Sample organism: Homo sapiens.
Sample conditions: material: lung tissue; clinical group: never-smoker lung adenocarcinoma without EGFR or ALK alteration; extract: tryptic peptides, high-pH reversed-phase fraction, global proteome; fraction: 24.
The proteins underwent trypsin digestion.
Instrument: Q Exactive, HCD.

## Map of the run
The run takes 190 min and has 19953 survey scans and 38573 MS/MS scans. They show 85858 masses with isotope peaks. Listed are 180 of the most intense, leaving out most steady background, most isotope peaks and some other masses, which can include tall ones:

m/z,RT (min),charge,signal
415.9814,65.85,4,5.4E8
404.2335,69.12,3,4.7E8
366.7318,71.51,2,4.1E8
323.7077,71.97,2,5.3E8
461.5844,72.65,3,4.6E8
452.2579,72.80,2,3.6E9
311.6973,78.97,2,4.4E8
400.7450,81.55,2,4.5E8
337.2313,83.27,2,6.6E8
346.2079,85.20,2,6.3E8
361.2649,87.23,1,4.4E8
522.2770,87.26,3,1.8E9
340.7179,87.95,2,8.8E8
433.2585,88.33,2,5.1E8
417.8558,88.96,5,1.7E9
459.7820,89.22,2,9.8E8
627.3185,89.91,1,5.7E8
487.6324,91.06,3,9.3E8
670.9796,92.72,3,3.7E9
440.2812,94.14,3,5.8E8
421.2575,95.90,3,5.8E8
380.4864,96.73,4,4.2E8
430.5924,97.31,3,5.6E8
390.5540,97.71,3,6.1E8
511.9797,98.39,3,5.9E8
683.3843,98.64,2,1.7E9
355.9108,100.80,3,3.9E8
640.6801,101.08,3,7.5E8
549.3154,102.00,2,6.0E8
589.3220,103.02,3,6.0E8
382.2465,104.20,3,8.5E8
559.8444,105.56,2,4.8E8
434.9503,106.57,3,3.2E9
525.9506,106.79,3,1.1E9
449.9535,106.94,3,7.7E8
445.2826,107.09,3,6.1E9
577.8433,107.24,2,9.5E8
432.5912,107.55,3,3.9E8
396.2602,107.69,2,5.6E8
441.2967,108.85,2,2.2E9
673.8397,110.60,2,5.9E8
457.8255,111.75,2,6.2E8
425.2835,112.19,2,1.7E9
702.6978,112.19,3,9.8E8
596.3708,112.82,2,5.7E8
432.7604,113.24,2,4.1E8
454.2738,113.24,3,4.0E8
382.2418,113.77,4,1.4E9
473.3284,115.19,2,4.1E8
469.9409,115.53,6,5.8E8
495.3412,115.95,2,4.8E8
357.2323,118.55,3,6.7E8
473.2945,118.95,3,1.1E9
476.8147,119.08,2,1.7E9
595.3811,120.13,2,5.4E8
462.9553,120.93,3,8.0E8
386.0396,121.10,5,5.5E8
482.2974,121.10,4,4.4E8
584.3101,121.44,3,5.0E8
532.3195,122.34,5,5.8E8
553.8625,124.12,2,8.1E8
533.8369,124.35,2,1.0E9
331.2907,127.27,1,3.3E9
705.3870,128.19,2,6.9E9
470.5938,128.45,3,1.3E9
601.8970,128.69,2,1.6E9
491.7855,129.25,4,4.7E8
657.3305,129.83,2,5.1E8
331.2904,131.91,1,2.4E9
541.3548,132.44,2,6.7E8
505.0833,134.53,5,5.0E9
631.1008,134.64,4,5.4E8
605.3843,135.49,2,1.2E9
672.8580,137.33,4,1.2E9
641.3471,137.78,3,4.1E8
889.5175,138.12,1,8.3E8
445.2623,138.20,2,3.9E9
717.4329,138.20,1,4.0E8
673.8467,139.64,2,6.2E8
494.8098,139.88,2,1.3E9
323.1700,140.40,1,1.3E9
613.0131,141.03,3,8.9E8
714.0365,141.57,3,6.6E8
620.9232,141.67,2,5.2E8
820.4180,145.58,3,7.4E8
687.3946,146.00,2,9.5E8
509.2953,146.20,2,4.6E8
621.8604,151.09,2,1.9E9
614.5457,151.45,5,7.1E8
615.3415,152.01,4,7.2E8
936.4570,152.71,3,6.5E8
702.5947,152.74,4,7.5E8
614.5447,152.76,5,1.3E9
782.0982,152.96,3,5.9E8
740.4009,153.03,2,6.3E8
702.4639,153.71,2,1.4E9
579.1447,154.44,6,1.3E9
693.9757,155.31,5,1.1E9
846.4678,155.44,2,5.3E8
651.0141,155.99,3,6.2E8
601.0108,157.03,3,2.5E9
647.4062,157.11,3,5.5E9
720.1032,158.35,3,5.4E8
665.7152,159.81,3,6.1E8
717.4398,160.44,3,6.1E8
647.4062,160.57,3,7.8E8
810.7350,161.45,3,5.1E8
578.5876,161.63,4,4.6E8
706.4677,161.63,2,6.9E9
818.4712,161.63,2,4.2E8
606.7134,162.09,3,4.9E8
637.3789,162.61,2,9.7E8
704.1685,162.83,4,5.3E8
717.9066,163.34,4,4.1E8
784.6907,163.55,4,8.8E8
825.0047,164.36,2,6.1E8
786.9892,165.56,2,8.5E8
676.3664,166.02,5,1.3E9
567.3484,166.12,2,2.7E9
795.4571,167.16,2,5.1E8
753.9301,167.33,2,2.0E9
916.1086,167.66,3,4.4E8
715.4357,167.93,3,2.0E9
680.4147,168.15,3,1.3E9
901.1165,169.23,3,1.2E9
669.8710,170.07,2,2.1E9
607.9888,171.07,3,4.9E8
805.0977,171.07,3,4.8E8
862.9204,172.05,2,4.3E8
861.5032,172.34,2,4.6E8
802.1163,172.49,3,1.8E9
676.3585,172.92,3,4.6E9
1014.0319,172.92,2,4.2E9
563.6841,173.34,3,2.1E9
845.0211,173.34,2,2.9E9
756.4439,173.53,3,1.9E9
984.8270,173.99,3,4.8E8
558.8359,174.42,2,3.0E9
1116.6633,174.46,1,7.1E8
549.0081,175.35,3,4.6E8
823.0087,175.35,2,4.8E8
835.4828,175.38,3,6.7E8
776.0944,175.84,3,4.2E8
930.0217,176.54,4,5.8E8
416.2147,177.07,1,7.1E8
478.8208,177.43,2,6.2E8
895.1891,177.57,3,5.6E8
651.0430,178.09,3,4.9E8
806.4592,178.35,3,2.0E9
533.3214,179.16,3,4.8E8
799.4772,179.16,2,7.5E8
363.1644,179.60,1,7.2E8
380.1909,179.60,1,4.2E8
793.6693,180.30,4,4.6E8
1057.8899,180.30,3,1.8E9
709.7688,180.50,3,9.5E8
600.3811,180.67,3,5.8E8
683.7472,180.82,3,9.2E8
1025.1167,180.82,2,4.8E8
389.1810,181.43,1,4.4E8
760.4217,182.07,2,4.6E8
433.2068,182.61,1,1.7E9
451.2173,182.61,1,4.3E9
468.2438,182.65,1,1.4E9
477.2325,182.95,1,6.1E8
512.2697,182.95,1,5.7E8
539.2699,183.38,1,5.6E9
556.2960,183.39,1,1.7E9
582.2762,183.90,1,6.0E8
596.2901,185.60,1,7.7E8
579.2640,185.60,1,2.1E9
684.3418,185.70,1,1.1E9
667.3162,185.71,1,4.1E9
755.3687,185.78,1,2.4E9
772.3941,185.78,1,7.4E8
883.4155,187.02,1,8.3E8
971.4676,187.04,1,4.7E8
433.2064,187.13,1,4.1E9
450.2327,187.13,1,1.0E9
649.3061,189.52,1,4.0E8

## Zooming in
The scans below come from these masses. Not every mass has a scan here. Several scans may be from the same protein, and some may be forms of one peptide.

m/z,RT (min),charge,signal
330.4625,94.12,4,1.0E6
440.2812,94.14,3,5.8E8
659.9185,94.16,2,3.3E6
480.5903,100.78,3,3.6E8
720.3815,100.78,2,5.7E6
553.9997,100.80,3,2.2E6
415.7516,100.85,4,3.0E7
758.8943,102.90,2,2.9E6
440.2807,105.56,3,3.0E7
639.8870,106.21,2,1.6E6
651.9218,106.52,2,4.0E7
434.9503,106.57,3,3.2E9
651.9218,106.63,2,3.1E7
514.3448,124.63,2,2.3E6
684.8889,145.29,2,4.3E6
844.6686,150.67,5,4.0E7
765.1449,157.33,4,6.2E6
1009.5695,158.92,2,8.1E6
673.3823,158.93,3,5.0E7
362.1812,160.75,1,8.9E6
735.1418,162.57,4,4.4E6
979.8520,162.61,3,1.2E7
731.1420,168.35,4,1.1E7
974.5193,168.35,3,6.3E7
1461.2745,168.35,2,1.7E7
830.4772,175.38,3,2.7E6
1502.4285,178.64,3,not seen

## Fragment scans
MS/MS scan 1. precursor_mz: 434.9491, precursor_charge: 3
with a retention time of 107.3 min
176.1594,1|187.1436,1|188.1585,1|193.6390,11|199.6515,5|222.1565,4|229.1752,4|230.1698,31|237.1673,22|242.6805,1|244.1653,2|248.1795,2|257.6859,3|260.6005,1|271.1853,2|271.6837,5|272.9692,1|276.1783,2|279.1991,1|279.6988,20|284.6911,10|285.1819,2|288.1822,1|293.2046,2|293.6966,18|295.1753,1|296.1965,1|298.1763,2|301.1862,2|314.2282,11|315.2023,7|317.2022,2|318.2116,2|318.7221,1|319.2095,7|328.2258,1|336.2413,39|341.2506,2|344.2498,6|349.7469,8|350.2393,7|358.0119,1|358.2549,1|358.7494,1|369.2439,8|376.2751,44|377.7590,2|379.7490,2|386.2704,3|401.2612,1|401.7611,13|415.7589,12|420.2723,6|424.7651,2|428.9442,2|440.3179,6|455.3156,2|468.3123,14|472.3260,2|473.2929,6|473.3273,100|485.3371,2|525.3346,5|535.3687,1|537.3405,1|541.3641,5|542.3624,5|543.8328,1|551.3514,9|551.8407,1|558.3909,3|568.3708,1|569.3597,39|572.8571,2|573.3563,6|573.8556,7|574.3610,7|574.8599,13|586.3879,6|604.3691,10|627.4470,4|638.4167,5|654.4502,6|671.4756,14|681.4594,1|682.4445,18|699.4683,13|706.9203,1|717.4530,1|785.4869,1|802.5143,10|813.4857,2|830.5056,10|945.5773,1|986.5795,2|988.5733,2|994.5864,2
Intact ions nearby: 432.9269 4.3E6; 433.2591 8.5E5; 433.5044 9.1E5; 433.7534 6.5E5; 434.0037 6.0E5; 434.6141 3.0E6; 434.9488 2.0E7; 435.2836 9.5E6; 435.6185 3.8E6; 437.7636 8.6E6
Matched peaks: 376.2751 [y1]; 473.3273 [y2]; 237.1673 [y2++]; 604.3691 [y3]; 717.4530 [y4]; 386.2704 [b1]; 193.6390 [b1++]; 485.3371 [b2]; 586.3879 [b3]; 293.6966 [b3++]; 699.4683 [b4]; 350.2393 [b4++]; 830.5056 [b5]; 415.7589 [b5++]; 455.3156 [y2-H2O]; 468.3123 [b2-NH3]; 568.3708 [b3-H2O]; 569.3597 [b3-NH3]; 284.6911 [b3-H2O++]; 285.1819 [b3-NH3++]; 681.4594 [b4-H2O]; 682.4445 [b4-NH3]; 813.4857 [b5-NH3]; 558.3909 [a3]; 671.4756 [a4]; 802.5143 [a5]; 428.9442 [p-H2O+++]; 230.1698 [cleaved tag]
Peptide call: [+229.1629]-RVTIMPK[+229.1629], 99%
Source protein: Histone H3.3 (H3-3A, P84243) (or a close relative)

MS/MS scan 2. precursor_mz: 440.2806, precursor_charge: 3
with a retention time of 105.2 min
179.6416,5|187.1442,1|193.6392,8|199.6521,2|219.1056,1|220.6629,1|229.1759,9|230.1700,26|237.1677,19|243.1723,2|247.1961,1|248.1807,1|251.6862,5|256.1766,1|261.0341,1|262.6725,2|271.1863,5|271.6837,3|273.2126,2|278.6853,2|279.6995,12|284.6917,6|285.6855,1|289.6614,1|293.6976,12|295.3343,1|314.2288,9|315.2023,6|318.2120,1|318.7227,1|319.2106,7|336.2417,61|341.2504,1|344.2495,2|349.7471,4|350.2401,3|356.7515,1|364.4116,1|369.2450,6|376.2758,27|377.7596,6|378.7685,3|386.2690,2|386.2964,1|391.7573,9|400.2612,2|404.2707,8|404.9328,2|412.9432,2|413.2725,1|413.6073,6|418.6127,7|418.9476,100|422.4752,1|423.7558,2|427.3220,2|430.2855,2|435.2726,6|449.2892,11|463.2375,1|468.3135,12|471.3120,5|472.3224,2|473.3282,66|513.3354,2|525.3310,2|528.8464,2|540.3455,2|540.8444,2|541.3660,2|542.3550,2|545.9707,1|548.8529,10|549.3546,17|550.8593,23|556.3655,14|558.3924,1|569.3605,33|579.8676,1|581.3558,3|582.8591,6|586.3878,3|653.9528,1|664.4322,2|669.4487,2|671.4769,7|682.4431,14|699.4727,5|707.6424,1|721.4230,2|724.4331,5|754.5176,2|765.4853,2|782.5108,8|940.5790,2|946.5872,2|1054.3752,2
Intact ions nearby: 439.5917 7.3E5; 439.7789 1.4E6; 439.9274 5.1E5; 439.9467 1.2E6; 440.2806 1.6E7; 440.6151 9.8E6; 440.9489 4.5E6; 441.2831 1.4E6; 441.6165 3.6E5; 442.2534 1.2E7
Relative to scan 1, the neutral mass is about 15.99 Da heavier. Shared peaks include scan 1's b1++, b3, b3++, b4, b4++, y1, y2 and y2++. Shifted by that mass, divided by the ion's charge: scan 1's b5++ to 423.7558.
Matched peaks: 376.2758 [y1]; 473.3282 [y2]; 237.1677 [y2++]; 386.2690 [b1]; 193.6392 [b1++]; 243.1723 [b2++]; 586.3878 [b3]; 293.6976 [b3++]; 699.4727 [b4]; 350.2401 [b4++]; 423.7558 [b5++]; 556.3655 [y3-CH4SO]; 669.4487 [y4-CH4SO]; 468.3135 [b2-NH3]; 569.3605 [b3-NH3]; 284.6917 [b3-H2O++]; 682.4431 [b4-NH3]; 782.5108 [b5-CH4SO]; 558.3924 [a3]; 671.4769 [a4]; 418.9476 [p-CH4SO+++]; 230.1700 [cleaved tag]
Peptide call: [+229.1629]-RVTIM[+15.9949]PK[+229.1629], 99%
Source protein: Histone H3.3 (H3-3A, P84243) (or a close relative)

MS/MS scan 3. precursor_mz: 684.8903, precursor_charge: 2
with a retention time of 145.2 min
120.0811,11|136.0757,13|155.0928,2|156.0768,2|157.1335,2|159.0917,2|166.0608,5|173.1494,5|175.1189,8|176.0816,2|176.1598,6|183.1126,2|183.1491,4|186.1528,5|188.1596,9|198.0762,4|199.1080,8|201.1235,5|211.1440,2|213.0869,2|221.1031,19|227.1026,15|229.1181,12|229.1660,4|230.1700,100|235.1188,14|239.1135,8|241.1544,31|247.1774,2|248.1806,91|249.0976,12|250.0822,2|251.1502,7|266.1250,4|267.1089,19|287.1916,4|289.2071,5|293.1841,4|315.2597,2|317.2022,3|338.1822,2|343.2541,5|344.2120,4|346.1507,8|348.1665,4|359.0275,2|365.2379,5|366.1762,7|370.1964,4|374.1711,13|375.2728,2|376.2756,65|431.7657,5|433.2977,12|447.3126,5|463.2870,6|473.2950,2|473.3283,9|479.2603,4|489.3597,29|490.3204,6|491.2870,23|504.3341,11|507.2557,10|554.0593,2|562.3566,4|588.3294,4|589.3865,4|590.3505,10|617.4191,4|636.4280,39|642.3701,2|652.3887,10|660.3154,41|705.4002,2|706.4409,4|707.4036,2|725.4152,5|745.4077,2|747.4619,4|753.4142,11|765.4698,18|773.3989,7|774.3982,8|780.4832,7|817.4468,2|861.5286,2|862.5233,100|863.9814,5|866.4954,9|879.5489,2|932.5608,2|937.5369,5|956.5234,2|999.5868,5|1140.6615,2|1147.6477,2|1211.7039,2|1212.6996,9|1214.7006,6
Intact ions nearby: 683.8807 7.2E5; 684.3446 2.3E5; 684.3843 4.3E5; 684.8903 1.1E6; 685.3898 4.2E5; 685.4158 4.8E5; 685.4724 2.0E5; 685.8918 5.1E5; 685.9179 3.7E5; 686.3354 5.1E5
Matched peaks: 376.2756 [y1]; 489.3597 [y2]; 636.4280 [y3]; 765.4698 [y4]; 862.5233 [y5]; 431.7657 [y5++]; 999.5868 [y6]; 241.1544 [b2]; 370.1964 [b3]; 507.2557 [b4]; 747.4619 [y4-H2O]; 491.2870 [y6-H2O++]; 479.2603 [a4]; 348.1665 [int VEH-H2O]; 366.1762 [int VEH]; 374.1711 [int PEF]; 120.0811 [imm(F)]; 230.1700 [cleaved tag]
Peptide call: [+42.0106]-VVEHPEFLK[+229.1629], 99%
Source protein: Gelsolin (GSN, P06396)

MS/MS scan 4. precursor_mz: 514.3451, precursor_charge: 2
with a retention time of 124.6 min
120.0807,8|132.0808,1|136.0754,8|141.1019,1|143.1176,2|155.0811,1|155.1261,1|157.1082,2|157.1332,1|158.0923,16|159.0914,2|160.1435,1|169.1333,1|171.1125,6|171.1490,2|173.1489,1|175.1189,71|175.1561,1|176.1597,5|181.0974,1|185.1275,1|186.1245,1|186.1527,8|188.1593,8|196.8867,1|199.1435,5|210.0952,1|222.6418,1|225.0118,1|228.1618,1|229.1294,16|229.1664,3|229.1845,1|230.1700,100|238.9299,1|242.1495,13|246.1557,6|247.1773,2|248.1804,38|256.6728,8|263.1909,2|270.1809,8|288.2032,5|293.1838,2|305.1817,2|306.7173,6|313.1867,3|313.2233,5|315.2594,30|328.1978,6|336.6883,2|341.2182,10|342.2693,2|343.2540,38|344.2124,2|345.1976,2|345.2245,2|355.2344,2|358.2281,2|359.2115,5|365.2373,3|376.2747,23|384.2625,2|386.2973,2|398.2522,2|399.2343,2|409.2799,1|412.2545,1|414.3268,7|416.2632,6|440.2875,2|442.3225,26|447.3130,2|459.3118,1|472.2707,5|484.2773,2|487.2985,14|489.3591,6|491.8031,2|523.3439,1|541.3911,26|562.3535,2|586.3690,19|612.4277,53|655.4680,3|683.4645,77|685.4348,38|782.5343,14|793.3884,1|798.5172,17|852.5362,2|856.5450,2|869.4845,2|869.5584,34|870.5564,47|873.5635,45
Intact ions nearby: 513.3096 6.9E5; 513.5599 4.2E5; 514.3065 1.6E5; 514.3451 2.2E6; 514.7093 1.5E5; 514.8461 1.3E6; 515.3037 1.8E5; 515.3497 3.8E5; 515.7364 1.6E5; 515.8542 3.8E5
Matched peaks: 175.1189 [y1]; 246.1557 [y2]; 345.2245 [y3]; 416.2632 [y4]; 487.2985 [y5]; 586.3690 [y6]; 685.4348 [y7]; 343.2540 [b1]; 442.3225 [b2]; 541.3911 [b3]; 612.4277 [b4]; 683.4645 [b5]; 782.5343 [b6]; 157.1082 [y1-H2O]; 158.0923 [y1-NH3]; 229.1294 [y2-NH3]; 328.1978 [y3-NH3]; 398.2522 [y4-H2O]; 399.2343 [y4-NH3]; 315.2594 [a1]; 414.3268 [a2]; 655.4680 [a5]; 143.1176 [int VA-CO]; 171.1125 [int VA]; 171.1490 [int VV-CO]; 199.1435 [int VV]; 242.1495 [int VAA]; 270.1809 [int VVA]; 313.1867 [int AAVA]; 341.2182 [int VVAA]; 230.1700 [cleaved tag]
Peptide call: [+229.1629]-IVVAAVAR, 99%
Source protein: tRNA (guanine(27)-N(2))-dimethyltransferase (TRMT1L, Q7Z2T5)

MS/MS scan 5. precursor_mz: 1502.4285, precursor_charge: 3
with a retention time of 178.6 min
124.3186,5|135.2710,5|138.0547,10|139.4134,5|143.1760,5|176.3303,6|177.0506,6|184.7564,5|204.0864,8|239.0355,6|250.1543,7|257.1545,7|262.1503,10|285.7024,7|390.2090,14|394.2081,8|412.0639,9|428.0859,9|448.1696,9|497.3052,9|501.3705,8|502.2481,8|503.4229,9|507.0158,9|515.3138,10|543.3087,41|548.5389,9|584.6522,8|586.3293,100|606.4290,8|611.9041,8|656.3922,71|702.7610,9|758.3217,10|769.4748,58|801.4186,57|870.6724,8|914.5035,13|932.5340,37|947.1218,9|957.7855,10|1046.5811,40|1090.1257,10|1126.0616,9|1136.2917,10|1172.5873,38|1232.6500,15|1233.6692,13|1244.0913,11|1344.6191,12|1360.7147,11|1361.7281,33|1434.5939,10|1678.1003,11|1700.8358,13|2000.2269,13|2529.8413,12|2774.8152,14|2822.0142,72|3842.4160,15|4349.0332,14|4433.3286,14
Matched peaks: 262.1503 [y2]; 390.2090 [y3]; 586.3293 [y5]; 801.4186 [y8]; 914.5035 [y9]; 1172.5873 [y11]; 1700.8358 [y16]; 543.3087 [b3]; 656.3922 [b4]; 769.4748 [b5]; 932.5340 [b6]; 1046.5811 [b7]; 1232.6500 [b8]; 1360.7147 [b9]; 515.3138 [a3]; 1361.7281 [b9 isotope]
Peptide call: [+229.1629]-QGQIIYNWQGAQSTQDEVAASAILTAQLDEELGGTPVQSR isolated at M+3, 85%
Source protein: Gelsolin (GSN, P06396)

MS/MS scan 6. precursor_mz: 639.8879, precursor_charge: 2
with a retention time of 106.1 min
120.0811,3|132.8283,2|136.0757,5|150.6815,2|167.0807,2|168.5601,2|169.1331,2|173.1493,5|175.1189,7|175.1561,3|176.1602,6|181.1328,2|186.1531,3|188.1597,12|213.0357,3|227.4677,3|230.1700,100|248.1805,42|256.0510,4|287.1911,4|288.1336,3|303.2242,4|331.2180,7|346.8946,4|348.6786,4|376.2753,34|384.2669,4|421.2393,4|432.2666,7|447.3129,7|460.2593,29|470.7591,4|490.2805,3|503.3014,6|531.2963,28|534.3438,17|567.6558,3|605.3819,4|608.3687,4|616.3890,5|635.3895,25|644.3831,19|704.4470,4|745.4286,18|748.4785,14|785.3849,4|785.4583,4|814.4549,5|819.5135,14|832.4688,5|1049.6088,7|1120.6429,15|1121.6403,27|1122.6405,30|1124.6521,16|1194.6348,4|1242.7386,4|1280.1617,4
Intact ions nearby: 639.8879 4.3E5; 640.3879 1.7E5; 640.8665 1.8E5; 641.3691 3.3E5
Matched peaks: 376.2753 [y1]; 447.3129 [y2]; 534.3438 [y3]; 635.3895 [y4]; 748.4785 [y5]; 819.5135 [y6]; 331.2180 [b1]; 460.2593 [b2]; 531.2963 [b3]; 644.3831 [b4]; 745.4286 [b5]; 832.4688 [b6]; 814.4549 [b6-H2O]; 303.2242 [a1]; 432.2666 [a2]; 503.3014 [a3]; 616.3890 [a4]; 230.1700 [cleaved tag]
Peptide call: [+229.1629]-TEALTSAK[+229.1629], 99%
Source protein: Gelsolin (GSN, P06396)

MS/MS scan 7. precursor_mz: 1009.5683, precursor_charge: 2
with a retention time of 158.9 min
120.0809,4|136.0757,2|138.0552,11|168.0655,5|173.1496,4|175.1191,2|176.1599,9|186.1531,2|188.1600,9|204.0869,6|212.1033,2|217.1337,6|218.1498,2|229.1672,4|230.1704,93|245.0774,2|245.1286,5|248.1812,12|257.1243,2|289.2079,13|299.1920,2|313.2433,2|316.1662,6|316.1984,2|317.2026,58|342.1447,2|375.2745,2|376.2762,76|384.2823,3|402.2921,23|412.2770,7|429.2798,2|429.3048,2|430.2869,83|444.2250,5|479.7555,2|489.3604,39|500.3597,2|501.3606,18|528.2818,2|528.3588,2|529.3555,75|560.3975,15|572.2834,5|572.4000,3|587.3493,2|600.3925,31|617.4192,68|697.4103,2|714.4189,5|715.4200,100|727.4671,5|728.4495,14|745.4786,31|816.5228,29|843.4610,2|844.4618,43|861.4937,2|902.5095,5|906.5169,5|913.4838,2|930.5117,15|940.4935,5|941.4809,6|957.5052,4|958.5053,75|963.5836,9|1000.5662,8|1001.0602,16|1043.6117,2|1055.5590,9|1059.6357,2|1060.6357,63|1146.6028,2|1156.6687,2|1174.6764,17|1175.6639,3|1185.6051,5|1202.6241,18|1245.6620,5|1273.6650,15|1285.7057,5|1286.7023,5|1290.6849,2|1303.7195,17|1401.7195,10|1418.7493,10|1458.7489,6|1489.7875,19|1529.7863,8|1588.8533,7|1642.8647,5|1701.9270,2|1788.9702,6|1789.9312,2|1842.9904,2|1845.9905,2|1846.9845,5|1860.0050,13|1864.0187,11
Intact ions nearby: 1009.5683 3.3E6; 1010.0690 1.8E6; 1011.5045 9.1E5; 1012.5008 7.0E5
Matched peaks: 376.2762 [y1]; 489.3604 [y2]; 560.3975 [y3]; 617.4192 [y4]; 745.4786 [y5]; 816.5228 [y6]; 963.5836 [y7]; 1060.6357 [y8]; 1174.6764 [y9]; 1303.7195 [y10]; 1418.7493 [y11]; 1489.7875 [y12]; 1588.8533 [y13]; 1701.9270 [y14]; 317.2026 [b1]; 430.2869 [b2]; 529.3555 [b3]; 600.3925 [b4]; 715.4200 [b5]; 844.4618 [b6]; 958.5053 [b7]; 1055.5590 [b8]; 1202.6241 [b9]; 1273.6650 [b10]; 1401.7195 [b11]; 1458.7489 [b12]; 1529.7863 [b13]; 1642.8647 [b14]; 728.4495 [y5-NH3]; 1043.6117 [y8-NH3]; 1285.7057 [y10-H2O]; 1286.7023 [y10-NH3]; 412.2770 [b2-H2O]; 697.4103 [b5-H2O]; 940.4935 [b7-H2O]; 941.4809 [b7-NH3]; 1185.6051 [b9-NH3]; 289.2079 [a1]; 402.2921 [a2]; 501.3606 [a3]; 572.4000 [a4]; 930.5117 [a7]; 1245.6620 [a10]; 1000.5662 [p-H2O++]; 1001.0602 [p-NH3++]; 212.1033 [int NP]; 217.1337 [int PF-CO]; 245.0774 [int DE]; 245.1286 [int PF]; 257.1243 [int AQG]; 316.1662 [int PFA]; 444.2250 [int PFAQ]; 572.2834 [int PFAQGA]; 120.0809 [imm(F)]; 230.1704 [cleaved tag]
Peptide call: [+229.1629]-SLVADENPFAQGALK[+229.1629], 99%
Source protein: Gelsolin (GSN, P06396)

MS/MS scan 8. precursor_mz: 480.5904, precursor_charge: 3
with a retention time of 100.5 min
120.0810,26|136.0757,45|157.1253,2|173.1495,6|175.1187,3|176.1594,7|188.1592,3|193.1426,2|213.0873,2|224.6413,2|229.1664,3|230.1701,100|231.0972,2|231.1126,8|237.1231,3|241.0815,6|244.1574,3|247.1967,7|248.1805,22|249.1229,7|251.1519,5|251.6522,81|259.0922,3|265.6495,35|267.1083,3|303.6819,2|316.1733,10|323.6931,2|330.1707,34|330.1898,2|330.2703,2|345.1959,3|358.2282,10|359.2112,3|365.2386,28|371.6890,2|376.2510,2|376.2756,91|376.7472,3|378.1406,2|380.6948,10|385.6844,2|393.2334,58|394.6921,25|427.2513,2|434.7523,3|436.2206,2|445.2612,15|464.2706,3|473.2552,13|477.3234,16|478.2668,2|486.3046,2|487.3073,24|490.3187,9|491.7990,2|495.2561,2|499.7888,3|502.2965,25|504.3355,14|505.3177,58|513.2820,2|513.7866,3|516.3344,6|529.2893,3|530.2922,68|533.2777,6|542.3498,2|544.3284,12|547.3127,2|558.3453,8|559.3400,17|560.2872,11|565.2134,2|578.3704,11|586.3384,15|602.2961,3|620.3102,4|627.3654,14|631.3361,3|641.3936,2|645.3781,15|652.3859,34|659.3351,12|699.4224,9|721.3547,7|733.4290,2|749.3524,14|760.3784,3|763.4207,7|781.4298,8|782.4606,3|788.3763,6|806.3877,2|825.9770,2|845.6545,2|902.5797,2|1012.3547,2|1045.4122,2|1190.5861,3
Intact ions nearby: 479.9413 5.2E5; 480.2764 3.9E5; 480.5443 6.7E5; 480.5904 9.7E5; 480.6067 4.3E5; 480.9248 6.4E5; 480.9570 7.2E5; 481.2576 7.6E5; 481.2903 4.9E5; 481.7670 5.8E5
Matched peaks: 376.2756 [y1]; 505.3177 [y2]; 652.3859 [y3]; 781.4298 [y4]; 393.2334 [b1]; 530.2922 [b2]; 265.6495 [b2++]; 659.3351 [b3]; 330.1707 [b3++]; 788.3763 [b4]; 394.6921 [b4++]; 487.3073 [y2-H2O]; 244.1574 [y2-H2O++]; 763.4207 [y4-H2O]; 385.6844 [b4-H2O++]; 365.2386 [a1]; 502.2965 [a2]; 631.3361 [a3]; 760.3784 [a4]; 231.0972 [int EE-CO]; 241.0815 [int EE-H2O]; 259.0922 [int EE]; 267.1083 [int HE]; 120.0810 [imm(F)]; 136.0757 [imm(Y)]; 230.1701 [cleaved tag]
Peptide call: [+229.1629]-YHEEFEK[+229.1629], 99%
Source protein: LIM and SH3 domain protein 1 (LASP1, Q14847)

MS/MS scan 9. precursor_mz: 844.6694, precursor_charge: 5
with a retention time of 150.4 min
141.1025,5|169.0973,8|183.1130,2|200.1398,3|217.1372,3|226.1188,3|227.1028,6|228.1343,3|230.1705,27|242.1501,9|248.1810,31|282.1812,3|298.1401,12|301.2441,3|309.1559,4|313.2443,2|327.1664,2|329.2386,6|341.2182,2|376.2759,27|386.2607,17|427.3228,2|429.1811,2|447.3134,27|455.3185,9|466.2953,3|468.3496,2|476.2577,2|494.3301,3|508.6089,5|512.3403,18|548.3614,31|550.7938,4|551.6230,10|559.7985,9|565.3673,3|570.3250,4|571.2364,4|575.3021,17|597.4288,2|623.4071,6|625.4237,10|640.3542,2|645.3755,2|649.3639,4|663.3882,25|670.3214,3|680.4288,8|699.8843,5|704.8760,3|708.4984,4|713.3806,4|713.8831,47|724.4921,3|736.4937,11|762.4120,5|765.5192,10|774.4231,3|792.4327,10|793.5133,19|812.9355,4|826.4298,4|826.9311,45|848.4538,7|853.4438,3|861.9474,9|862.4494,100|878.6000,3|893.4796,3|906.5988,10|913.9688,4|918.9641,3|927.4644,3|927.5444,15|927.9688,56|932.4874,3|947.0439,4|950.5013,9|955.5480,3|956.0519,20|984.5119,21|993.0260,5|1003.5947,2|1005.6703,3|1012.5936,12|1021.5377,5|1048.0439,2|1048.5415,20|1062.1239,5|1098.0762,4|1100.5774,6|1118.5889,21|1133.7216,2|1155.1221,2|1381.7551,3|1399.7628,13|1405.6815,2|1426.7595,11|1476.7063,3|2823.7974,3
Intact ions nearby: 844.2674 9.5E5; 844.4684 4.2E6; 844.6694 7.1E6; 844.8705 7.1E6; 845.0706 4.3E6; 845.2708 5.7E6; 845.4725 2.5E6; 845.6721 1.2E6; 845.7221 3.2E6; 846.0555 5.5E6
Matched peaks: 376.2759 [y1]; 447.3134 [y2]; 548.3614 [y3]; 663.3882 [y4]; 792.4327 [y5]; 893.4796 [y6]; 950.5013 [y7]; 1021.5377 [y8]; 1118.5889 [y9]; 559.7985 [y9++]; 1399.7628 [y12]; 927.5444 [y14++]; 956.0519 [y15++]; 1012.5936 [y16++]; 1062.1239 [y17++]; 645.3755 [y4-H2O]; 774.4231 [y5-H2O]; 932.4874 [y7-H2O]; 1100.5774 [y9-H2O]; 550.7938 [y9-H2O++]; 1381.7551 [y12-H2O]; 947.0439 [y15-H2O++]; 1003.5947 [y16-H2O++]; 226.1188 [int PAG]; 282.1812 [int PAL]; 298.1401 [int PEA]; 327.1664 [int PAGT]; 341.2182 [int LQV]; 429.1811 [int PEAM]; 512.3403 [int GPK[+229.1629]]; 571.2364 [int PAGTED]; 623.4071 [int PK[+229.1629]PA]; 625.4237 [int LGPK[+229.1629]]; 670.3214 [int PEAMLQ]; 736.4937 [int PK[+229.1629]PAL]; 230.1705 [cleaved tag]
Peptide call: [+229.1629]-ARVHVSEEGTEPEAMLQVLGPK[+229.1629]PALPAGTEDTAK[+229.1629] isolated at M+3, 90%
Source protein: Gelsolin (GSN, P06396)

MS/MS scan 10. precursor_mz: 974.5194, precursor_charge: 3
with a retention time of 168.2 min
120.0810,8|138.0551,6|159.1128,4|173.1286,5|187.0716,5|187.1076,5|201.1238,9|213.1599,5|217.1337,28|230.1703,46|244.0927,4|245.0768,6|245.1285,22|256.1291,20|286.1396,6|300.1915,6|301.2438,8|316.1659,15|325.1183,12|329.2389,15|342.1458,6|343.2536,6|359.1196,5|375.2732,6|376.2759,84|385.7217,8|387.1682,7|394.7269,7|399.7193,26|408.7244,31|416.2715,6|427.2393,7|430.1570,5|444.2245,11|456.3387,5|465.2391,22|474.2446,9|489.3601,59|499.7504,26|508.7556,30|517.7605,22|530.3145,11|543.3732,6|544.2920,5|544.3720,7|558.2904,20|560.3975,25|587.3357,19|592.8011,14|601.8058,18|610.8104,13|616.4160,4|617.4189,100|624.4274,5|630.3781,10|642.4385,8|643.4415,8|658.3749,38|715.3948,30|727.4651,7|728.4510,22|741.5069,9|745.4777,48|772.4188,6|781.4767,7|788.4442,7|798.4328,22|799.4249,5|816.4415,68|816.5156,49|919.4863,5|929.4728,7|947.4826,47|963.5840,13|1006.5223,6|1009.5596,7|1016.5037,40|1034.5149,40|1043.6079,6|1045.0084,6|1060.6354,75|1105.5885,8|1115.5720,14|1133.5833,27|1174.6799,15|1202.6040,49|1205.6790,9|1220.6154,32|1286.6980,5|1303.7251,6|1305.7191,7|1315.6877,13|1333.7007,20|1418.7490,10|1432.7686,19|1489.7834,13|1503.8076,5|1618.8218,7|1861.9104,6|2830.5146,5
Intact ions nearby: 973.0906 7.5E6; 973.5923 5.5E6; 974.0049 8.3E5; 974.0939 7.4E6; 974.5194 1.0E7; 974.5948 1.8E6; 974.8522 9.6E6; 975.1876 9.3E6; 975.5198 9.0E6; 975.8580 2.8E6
Relative to scan 7, the neutral mass is about 903.41 Da heavier. Shared peaks include that scan's y5, y6, y7, y8, y9, y10, y11 and y12. Moved by the same mass: scan 7's b1 to 1220.6154 (b11 here), b2 to 1333.7007 (b12 here), b3 to 1432.7686 (b13 here), b4 to 1503.8076 (b14 here), b5 to 1618.8218 (b15 here).
Matched peaks: 376.2759 [y1]; 489.3601 [y2]; 560.3975 [y3]; 617.4189 [y4]; 745.4777 [y5]; 816.5156 [y6]; 963.5840 [y7]; 1060.6354 [y8]; 1174.6799 [y9]; 1303.7251 [y10]; 1418.7490 [y11]; 1489.7834 [y12]; 329.2389 [b1]; 416.2715 [b2]; 530.3145 [b3]; 587.3357 [b4]; 658.3749 [b5]; 715.3948 [b6]; 816.4415 [b7]; 947.4826 [b8]; 1034.5149 [b9]; 1133.5833 [b10]; 1220.6154 [b11]; 1333.7007 [b12]; 1432.7686 [b13]; 1503.8076 [b14]; 1618.8218 [b15]; 1861.9104 [b17]; 543.3732 [y3-NH3]; 728.4510 [y5-NH3]; 1043.6079 [y8-NH3]; 1286.6980 [y10-NH3]; 798.4328 [b7-H2O]; 929.4728 [b8-H2O]; 1016.5037 [b9-H2O]; 1115.5720 [b10-H2O]; 1202.6040 [b11-H2O]; 1315.6877 [b12-H2O]; 301.2438 [a1]; 630.3781 [a5]; 788.4442 [a7]; 919.4863 [a8]; 1006.5223 [a9]; 1105.5885 [a10]; 159.1128 [int SV-CO]; 173.1286 [int SL-CO]; 187.0716 [int AD]; 187.1076 [int SV]; 201.1238 [int SL]; 213.1599 [int LV]; 217.1337 [int PF-CO]; 244.0927 [int EN]; 245.0768 [int DE]; 245.1285 [int PF]; 286.1396 [int VAD]; 300.1915 [int VSL]; 316.1659 [int PFA]; 359.1196 [int DEN]; 430.1570 [int ADEN]; 444.2245 [int PFAQ]; 120.0810 [imm(F)]; 230.1703 [cleaved tag]
Peptide call: [+229.1629]-VSNGAGTMSVSLVADENPFAQGALK[+229.1629], 99%
Source protein: Gelsolin (GSN, P06396)

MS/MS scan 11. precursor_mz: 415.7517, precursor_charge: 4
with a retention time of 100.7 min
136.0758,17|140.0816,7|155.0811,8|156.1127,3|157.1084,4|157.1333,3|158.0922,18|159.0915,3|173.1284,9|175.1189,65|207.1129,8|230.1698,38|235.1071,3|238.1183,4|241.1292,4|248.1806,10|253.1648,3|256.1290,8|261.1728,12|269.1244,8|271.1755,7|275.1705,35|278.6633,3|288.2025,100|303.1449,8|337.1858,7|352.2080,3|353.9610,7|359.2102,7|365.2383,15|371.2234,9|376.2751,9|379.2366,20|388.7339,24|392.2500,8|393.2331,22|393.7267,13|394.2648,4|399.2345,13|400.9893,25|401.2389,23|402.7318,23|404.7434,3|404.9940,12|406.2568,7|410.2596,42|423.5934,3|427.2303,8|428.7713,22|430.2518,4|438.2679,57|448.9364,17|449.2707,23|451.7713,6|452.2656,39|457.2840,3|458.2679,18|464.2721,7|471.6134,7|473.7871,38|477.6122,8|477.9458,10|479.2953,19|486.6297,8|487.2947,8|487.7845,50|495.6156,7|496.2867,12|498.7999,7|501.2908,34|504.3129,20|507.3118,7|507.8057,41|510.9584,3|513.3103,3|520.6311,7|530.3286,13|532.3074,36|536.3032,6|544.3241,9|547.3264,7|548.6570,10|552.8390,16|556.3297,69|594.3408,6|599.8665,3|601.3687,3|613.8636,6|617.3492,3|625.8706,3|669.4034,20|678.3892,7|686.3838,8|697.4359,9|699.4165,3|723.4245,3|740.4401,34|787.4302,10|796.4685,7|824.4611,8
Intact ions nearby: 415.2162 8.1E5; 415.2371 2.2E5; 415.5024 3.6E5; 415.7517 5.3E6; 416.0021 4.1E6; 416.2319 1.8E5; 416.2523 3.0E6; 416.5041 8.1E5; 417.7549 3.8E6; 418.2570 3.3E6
Matched peaks: 175.1189 [y1]; 288.2025 [y2]; 379.2366 [y6++]; 428.7713 [y7++]; 479.2953 [y8++]; 507.8057 [y9++]; 556.3297 [y10++]; 371.2234 [y10+++]; 393.2331 [b1]; 275.1705 [b2++]; 352.2080 [b4++]; 402.7318 [b5++]; 452.2656 [b6++]; 487.7845 [b7++]; 544.3241 [b8++]; 458.2679 [b10+++]; 157.1084 [y1-H2O]; 158.0922 [y1-NH3]; 271.1755 [y2-NH3]; 399.2345 [y3-H2O]; 278.6633 [y4-NH3++]; 669.4034 [y5-NH3]; 740.4401 [y6-NH3]; 498.7999 [y9-H2O++]; 547.3264 [y10-H2O++]; 625.8706 [y11-NH3++]; 532.3074 [b2-NH3]; 686.3838 [b4-NH3]; 787.4302 [b5-NH3]; 393.7267 [b5-H2O++]; 613.8636 [b9-NH3++]; 678.3892 [b10-NH3++]; 365.2383 [a1]; 155.0811 [int PG]; 238.1183 [int PGT-H2O]; 256.1290 [int PGT]; 136.0758 [imm(Y)]; 230.1698 [cleaved tag]
Peptide call: [+229.1629]-YRPGTVALREIR, 99%
Source protein: Histone H3.3 (H3-3A, P84243) (or a close relative)

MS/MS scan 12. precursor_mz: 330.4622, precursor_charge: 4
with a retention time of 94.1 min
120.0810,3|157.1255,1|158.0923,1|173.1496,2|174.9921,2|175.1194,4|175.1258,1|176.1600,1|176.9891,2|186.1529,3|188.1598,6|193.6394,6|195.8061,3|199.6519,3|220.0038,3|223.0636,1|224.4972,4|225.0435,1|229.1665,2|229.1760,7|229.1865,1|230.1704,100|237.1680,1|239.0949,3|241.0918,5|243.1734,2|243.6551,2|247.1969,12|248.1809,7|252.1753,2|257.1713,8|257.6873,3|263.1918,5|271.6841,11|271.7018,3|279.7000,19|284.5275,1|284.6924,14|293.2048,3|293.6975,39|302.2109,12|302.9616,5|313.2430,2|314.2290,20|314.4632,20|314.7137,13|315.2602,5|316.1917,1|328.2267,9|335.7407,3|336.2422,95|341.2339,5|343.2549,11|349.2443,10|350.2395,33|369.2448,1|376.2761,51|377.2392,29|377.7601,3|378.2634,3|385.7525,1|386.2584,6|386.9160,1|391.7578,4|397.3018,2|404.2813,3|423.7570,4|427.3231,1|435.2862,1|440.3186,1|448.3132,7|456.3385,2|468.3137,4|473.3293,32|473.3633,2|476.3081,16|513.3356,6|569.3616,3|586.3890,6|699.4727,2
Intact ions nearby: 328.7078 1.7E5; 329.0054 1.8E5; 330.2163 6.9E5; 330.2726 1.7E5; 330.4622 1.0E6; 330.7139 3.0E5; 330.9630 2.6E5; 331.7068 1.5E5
The same neutral mass as scan 2, in a different charge state, but 11 min earlier. Shared peaks include scan 2's b3, b3++, b4, b4++, b5++, y1, y2 and y2++.
Matched peaks: 376.2761 [y1]; 473.3293 [y2]; 237.1680 [y2++]; 193.6394 [b1++]; 243.1734 [b2++]; 586.3890 [b3]; 293.6975 [b3++]; 699.4727 [b4]; 350.2395 [b4++]; 423.7570 [b5++]; 468.3137 [b2-NH3]; 569.3616 [b3-NH3]; 284.6924 [b3-H2O++]; 341.2339 [b4-H2O++]; 314.4632 [p-CH4SO++++]; 230.1704 [cleaved tag]; 314.7137 [p-CH4SO++++ isotope]
Peptide call: [+229.1629]-RVTIM[+15.9949]PK[+229.1629], 99%
Source protein: Histone H3.3 (H3-3A, P84243) (or a close relative)

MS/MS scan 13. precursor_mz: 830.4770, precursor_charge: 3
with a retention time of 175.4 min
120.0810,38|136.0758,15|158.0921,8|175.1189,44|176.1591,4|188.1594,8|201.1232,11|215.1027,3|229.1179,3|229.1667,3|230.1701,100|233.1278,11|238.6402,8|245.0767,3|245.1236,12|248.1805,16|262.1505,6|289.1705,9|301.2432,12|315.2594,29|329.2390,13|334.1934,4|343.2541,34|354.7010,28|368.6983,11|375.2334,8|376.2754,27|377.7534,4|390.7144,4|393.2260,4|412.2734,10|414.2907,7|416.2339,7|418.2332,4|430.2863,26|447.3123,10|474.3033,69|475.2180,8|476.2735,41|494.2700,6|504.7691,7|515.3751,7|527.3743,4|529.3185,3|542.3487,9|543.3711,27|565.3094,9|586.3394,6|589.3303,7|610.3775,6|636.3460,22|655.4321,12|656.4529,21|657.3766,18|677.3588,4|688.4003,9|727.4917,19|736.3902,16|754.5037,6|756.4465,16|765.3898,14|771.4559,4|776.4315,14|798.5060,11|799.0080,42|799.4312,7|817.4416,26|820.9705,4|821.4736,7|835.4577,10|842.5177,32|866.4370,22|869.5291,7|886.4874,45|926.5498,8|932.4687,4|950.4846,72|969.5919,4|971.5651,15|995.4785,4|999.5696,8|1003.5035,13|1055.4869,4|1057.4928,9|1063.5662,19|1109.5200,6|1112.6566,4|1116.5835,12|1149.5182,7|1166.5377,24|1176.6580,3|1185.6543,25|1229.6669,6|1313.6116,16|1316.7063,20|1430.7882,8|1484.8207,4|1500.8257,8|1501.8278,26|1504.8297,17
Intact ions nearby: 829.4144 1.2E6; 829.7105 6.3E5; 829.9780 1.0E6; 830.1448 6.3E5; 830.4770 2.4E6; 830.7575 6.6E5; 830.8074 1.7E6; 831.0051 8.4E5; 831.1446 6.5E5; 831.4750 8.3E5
Matched peaks: 175.1189 [y1]; 343.2541 [b1]; 430.2863 [b2]; 543.3711 [b3]; 656.4529 [b4]; 727.4917 [b5]; 842.5177 [b6]; 971.5651 [b7]; 1185.6543 [b9]; 820.9705 [b13++]; 158.0921 [y1-NH3]; 412.2734 [b2-H2O]; 315.2594 [a1]; 515.3751 [a3]; 230.1701 [cleaved tag]; 821.4736 [b13++ isotope]
Peptide call: [+229.1629]-LSLLADEVDVLSRM[+15.9949]LRQQR isolated at M+2, 85%
Source protein: Myotubularin-related protein 10 (MTMR10, Q9NXD2)

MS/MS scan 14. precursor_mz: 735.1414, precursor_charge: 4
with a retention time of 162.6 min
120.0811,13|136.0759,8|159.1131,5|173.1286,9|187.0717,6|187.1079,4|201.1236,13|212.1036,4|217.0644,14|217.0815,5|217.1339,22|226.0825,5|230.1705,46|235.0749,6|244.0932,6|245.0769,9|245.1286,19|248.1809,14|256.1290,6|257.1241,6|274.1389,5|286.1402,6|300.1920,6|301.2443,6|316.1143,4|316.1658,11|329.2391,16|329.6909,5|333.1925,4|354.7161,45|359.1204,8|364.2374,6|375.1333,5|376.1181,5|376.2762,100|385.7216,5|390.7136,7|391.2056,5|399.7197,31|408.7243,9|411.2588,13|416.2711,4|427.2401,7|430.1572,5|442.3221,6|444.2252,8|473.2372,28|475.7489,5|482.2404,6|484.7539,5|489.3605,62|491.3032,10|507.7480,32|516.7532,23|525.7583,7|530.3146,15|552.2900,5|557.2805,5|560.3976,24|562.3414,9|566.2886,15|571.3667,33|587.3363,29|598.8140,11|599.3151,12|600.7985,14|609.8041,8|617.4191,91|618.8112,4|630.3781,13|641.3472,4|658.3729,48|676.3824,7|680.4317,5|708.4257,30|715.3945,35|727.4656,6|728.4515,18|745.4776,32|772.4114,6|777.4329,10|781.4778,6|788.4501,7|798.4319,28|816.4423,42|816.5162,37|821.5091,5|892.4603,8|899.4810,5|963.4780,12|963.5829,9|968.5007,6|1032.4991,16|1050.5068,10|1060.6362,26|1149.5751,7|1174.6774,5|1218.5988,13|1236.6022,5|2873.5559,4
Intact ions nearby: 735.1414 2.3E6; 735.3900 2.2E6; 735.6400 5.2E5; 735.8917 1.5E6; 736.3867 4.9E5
Compared with scan 10, the neutral mass is about 16.00 Da heavier. Shared peaks include that scan's y2, y3, y4, y5, y6, y7, y8 and y9. Shifted by that mass: scan 10's b8 to 963.4780, b9 to 1050.5068, b10 to 1149.5751, b11 to 1236.6022.
Matched peaks: 376.2762 [y1]; 489.3605 [y2]; 560.3976 [y3]; 617.4191 [y4]; 745.4776 [y5]; 816.5162 [y6]; 963.5829 [y7]; 1060.6362 [y8]; 1174.6774 [y9]; 329.2391 [b1]; 416.2711 [b2]; 530.3146 [b3]; 587.3363 [b4]; 658.3729 [b5]; 715.3945 [b6]; 816.4423 [b7]; 963.4780 [b8]; 1050.5068 [b9]; 1149.5751 [b10]; 1236.6022 [b11]; 728.4515 [y5-NH3]; 641.3472 [b5-NH3]; 798.4319 [b7-H2O]; 899.4810 [b8-CH4SO]; 1032.4991 [b9-H2O]; 1218.5988 [b11-H2O]; 301.2443 [a1]; 630.3781 [a5]; 788.4501 [a7]; 159.1131 [int SV-CO]; 173.1286 [int SL-CO]; 187.0717 [int AD]; 187.1079 [int SV]; 201.1236 [int SL]; 212.1036 [int NP]; 217.0644 [int M[+15.9949]S-H2O]; 217.0815 [int DE-CO]; 217.1339 [int PF-CO]; 226.0825 [int EN-H2O]; 235.0749 [int M[+15.9949]S]; 244.0932 [int EN]; 245.0769 [int DE]; 245.1286 [int PF]; 256.1290 [int SVS-H2O]; 257.1241 [int AQG]; 274.1389 [int SVS]; 286.1402 [int VAD]; 300.1920 [int VSL]; 316.1143 [int ADE]; 316.1658 [int PFA]; 359.1204 [int DEN]; 430.1572 [int ADEN]; 444.2252 [int PFAQ]; 120.0811 [imm(F)]; 230.1705 [cleaved tag]
Peptide call: [+229.1629]-VSNGAGTM[+15.9949]SVSLVADENPFAQGALK[+229.1629], 99%
Source protein: Gelsolin (GSN, P06396)
Probably co-isolated: [+229.1629]-VIEHIMEDLDTNADK[+229.1629] [z=3] - 442.3221 [b2]; 491.3032 [y2]; 562.3414 [y3]; 571.3667 [b3]; 676.3824 [y4]; 708.4257 [b4]; 777.4329 [y5]; 821.5091 [b5]; 892.4603 [y6]

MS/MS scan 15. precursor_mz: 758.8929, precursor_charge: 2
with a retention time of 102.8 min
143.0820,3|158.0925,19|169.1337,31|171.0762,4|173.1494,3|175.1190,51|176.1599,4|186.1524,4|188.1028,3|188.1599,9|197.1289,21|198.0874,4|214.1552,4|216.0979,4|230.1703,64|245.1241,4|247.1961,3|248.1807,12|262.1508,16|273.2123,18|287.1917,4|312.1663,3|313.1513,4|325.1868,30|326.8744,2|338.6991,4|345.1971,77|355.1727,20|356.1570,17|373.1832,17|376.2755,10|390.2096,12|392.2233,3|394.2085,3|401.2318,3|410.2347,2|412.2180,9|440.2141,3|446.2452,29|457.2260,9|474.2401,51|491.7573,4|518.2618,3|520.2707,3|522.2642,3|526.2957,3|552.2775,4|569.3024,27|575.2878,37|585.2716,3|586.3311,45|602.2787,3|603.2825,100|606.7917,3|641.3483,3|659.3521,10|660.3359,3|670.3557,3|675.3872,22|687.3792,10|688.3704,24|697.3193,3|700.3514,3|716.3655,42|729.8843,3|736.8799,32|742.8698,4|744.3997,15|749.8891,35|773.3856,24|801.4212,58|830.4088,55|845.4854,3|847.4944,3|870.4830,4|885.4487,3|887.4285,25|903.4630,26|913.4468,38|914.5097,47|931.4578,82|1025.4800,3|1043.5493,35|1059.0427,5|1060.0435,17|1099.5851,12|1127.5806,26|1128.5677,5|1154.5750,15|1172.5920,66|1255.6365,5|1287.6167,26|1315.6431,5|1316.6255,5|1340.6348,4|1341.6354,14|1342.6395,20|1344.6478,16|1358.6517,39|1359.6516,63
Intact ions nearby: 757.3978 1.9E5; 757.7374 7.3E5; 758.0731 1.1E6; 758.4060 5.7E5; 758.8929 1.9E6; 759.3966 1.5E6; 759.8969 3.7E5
Matched peaks: 175.1190 [y1]; 262.1508 [y2]; 390.2096 [y3]; 586.3311 [y5]; 687.3792 [y6]; 744.3997 [y7]; 801.4212 [y8]; 914.5097 [y9]; 1043.5493 [y10]; 1172.5920 [y11]; 345.1971 [b1]; 474.2401 [b2]; 603.2825 [b3]; 716.3655 [b4]; 773.3856 [b5]; 830.4088 [b6]; 931.4578 [b7]; 1127.5806 [b9]; 1255.6365 [b10]; 158.0925 [y1-NH3]; 245.1241 [y2-NH3]; 373.1832 [y3-NH3]; 569.3024 [y5-NH3]; 670.3557 [y6-NH3]; 1154.5750 [y11-H2O]; 585.2716 [b3-H2O]; 913.4468 [b7-H2O]; 446.2452 [a2]; 575.2878 [a3]; 688.3704 [a4]; 903.4630 [a7]; 1099.5851 [a9]; 749.8891 [p-H2O++]; 169.1337 [int PV-CO]; 188.1028 [int QS-CO]; 197.1289 [int PV]; 198.0874 [int QS-H2O]; 216.0979 [int QS]; 313.1513 [int GGTP]; 325.1868 [int PVQ]; 412.2180 [int PVQS]; 230.1703 [cleaved tag]
Peptide call: [+229.1629]-DEELGGTPVQSR, 99%
Source protein: Gelsolin (GSN, P06396)

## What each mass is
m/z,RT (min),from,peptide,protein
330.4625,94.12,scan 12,[+229.1629]-RVTIM[+15.9949]PK[+229.1629],H3-3A (or a close relative)
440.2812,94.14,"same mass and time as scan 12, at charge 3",[+229.1629]-RVTIM[+15.9949]PK[+229.1629],H3-3A (or a close relative)
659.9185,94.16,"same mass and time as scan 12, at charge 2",[+229.1629]-RVTIM[+15.9949]PK[+229.1629],H3-3A (or a close relative)
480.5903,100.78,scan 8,[+229.1629]-YHEEFEK[+229.1629],LASP1
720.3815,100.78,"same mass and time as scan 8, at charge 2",[+229.1629]-YHEEFEK[+229.1629],LASP1
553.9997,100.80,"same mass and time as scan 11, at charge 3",[+229.1629]-YRPGTVALREIR,H3-3A (or a close relative)
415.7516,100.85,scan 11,[+229.1629]-YRPGTVALREIR,H3-3A (or a close relative)
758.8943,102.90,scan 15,[+229.1629]-DEELGGTPVQSR,GSN
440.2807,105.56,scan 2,[+229.1629]-RVTIM[+15.9949]PK[+229.1629],H3-3A (or a close relative)
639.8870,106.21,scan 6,[+229.1629]-TEALTSAK[+229.1629],GSN
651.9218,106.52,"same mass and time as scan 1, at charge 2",[+229.1629]-RVTIMPK[+229.1629],H3-3A (or a close relative)
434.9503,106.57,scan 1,[+229.1629]-RVTIMPK[+229.1629],H3-3A (or a close relative)
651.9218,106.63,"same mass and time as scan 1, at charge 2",[+229.1629]-RVTIMPK[+229.1629],H3-3A (or a close relative)
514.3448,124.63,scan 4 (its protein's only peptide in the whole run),[+229.1629]-IVVAAVAR,TRMT1L (rests on one peptide)
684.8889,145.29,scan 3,[+42.0106]-VVEHPEFLK[+229.1629],GSN
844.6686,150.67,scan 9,[+229.1629]-ARVHVSEEGTEPEAMLQVLGPK[+229.1629]PALPAGTEDTAK[+229.1629] isolated at M+3,GSN
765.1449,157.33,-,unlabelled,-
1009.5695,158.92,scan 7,[+229.1629]-SLVADENPFAQGALK[+229.1629],GSN
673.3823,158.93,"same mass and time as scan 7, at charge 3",[+229.1629]-SLVADENPFAQGALK[+229.1629],GSN
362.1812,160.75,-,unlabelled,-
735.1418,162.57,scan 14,[+229.1629]-VSNGAGTM[+15.9949]SVSLVADENPFAQGALK[+229.1629],GSN
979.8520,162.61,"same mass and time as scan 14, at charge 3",[+229.1629]-VSNGAGTM[+15.9949]SVSLVADENPFAQGALK[+229.1629],GSN
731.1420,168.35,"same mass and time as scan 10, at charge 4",[+229.1629]-VSNGAGTMSVSLVADENPFAQGALK[+229.1629],GSN
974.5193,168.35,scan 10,[+229.1629]-VSNGAGTMSVSLVADENPFAQGALK[+229.1629],GSN
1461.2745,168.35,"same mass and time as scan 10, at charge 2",[+229.1629]-VSNGAGTMSVSLVADENPFAQGALK[+229.1629],GSN
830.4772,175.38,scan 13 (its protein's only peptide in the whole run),[+229.1629]-LSLLADEVDVLSRM[+15.9949]LRQQR isolated at M+2,MTMR10 (rests on one peptide)
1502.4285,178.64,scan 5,[+229.1629]-QGQIIYNWQGAQSTQDEVAASAILTAQLDEELGGTPVQSR isolated at M+3,GSN

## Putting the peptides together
- Scans 1, 2, 11 and 12: 2 peptides of Histone H3.3 (H3-3A, P84243). These scans cover residues 42-53 and 117-123 of its 136 residues. Each could also come from a close relative.
- Scans 3, 5, 6, 7, 9, 10, 14 and 15: 7 peptides of Gelsolin (GSN, P06396). These scans cover residues 53-61, 256-289, 303-327, 486-525 and 721-728 of its 782 residues.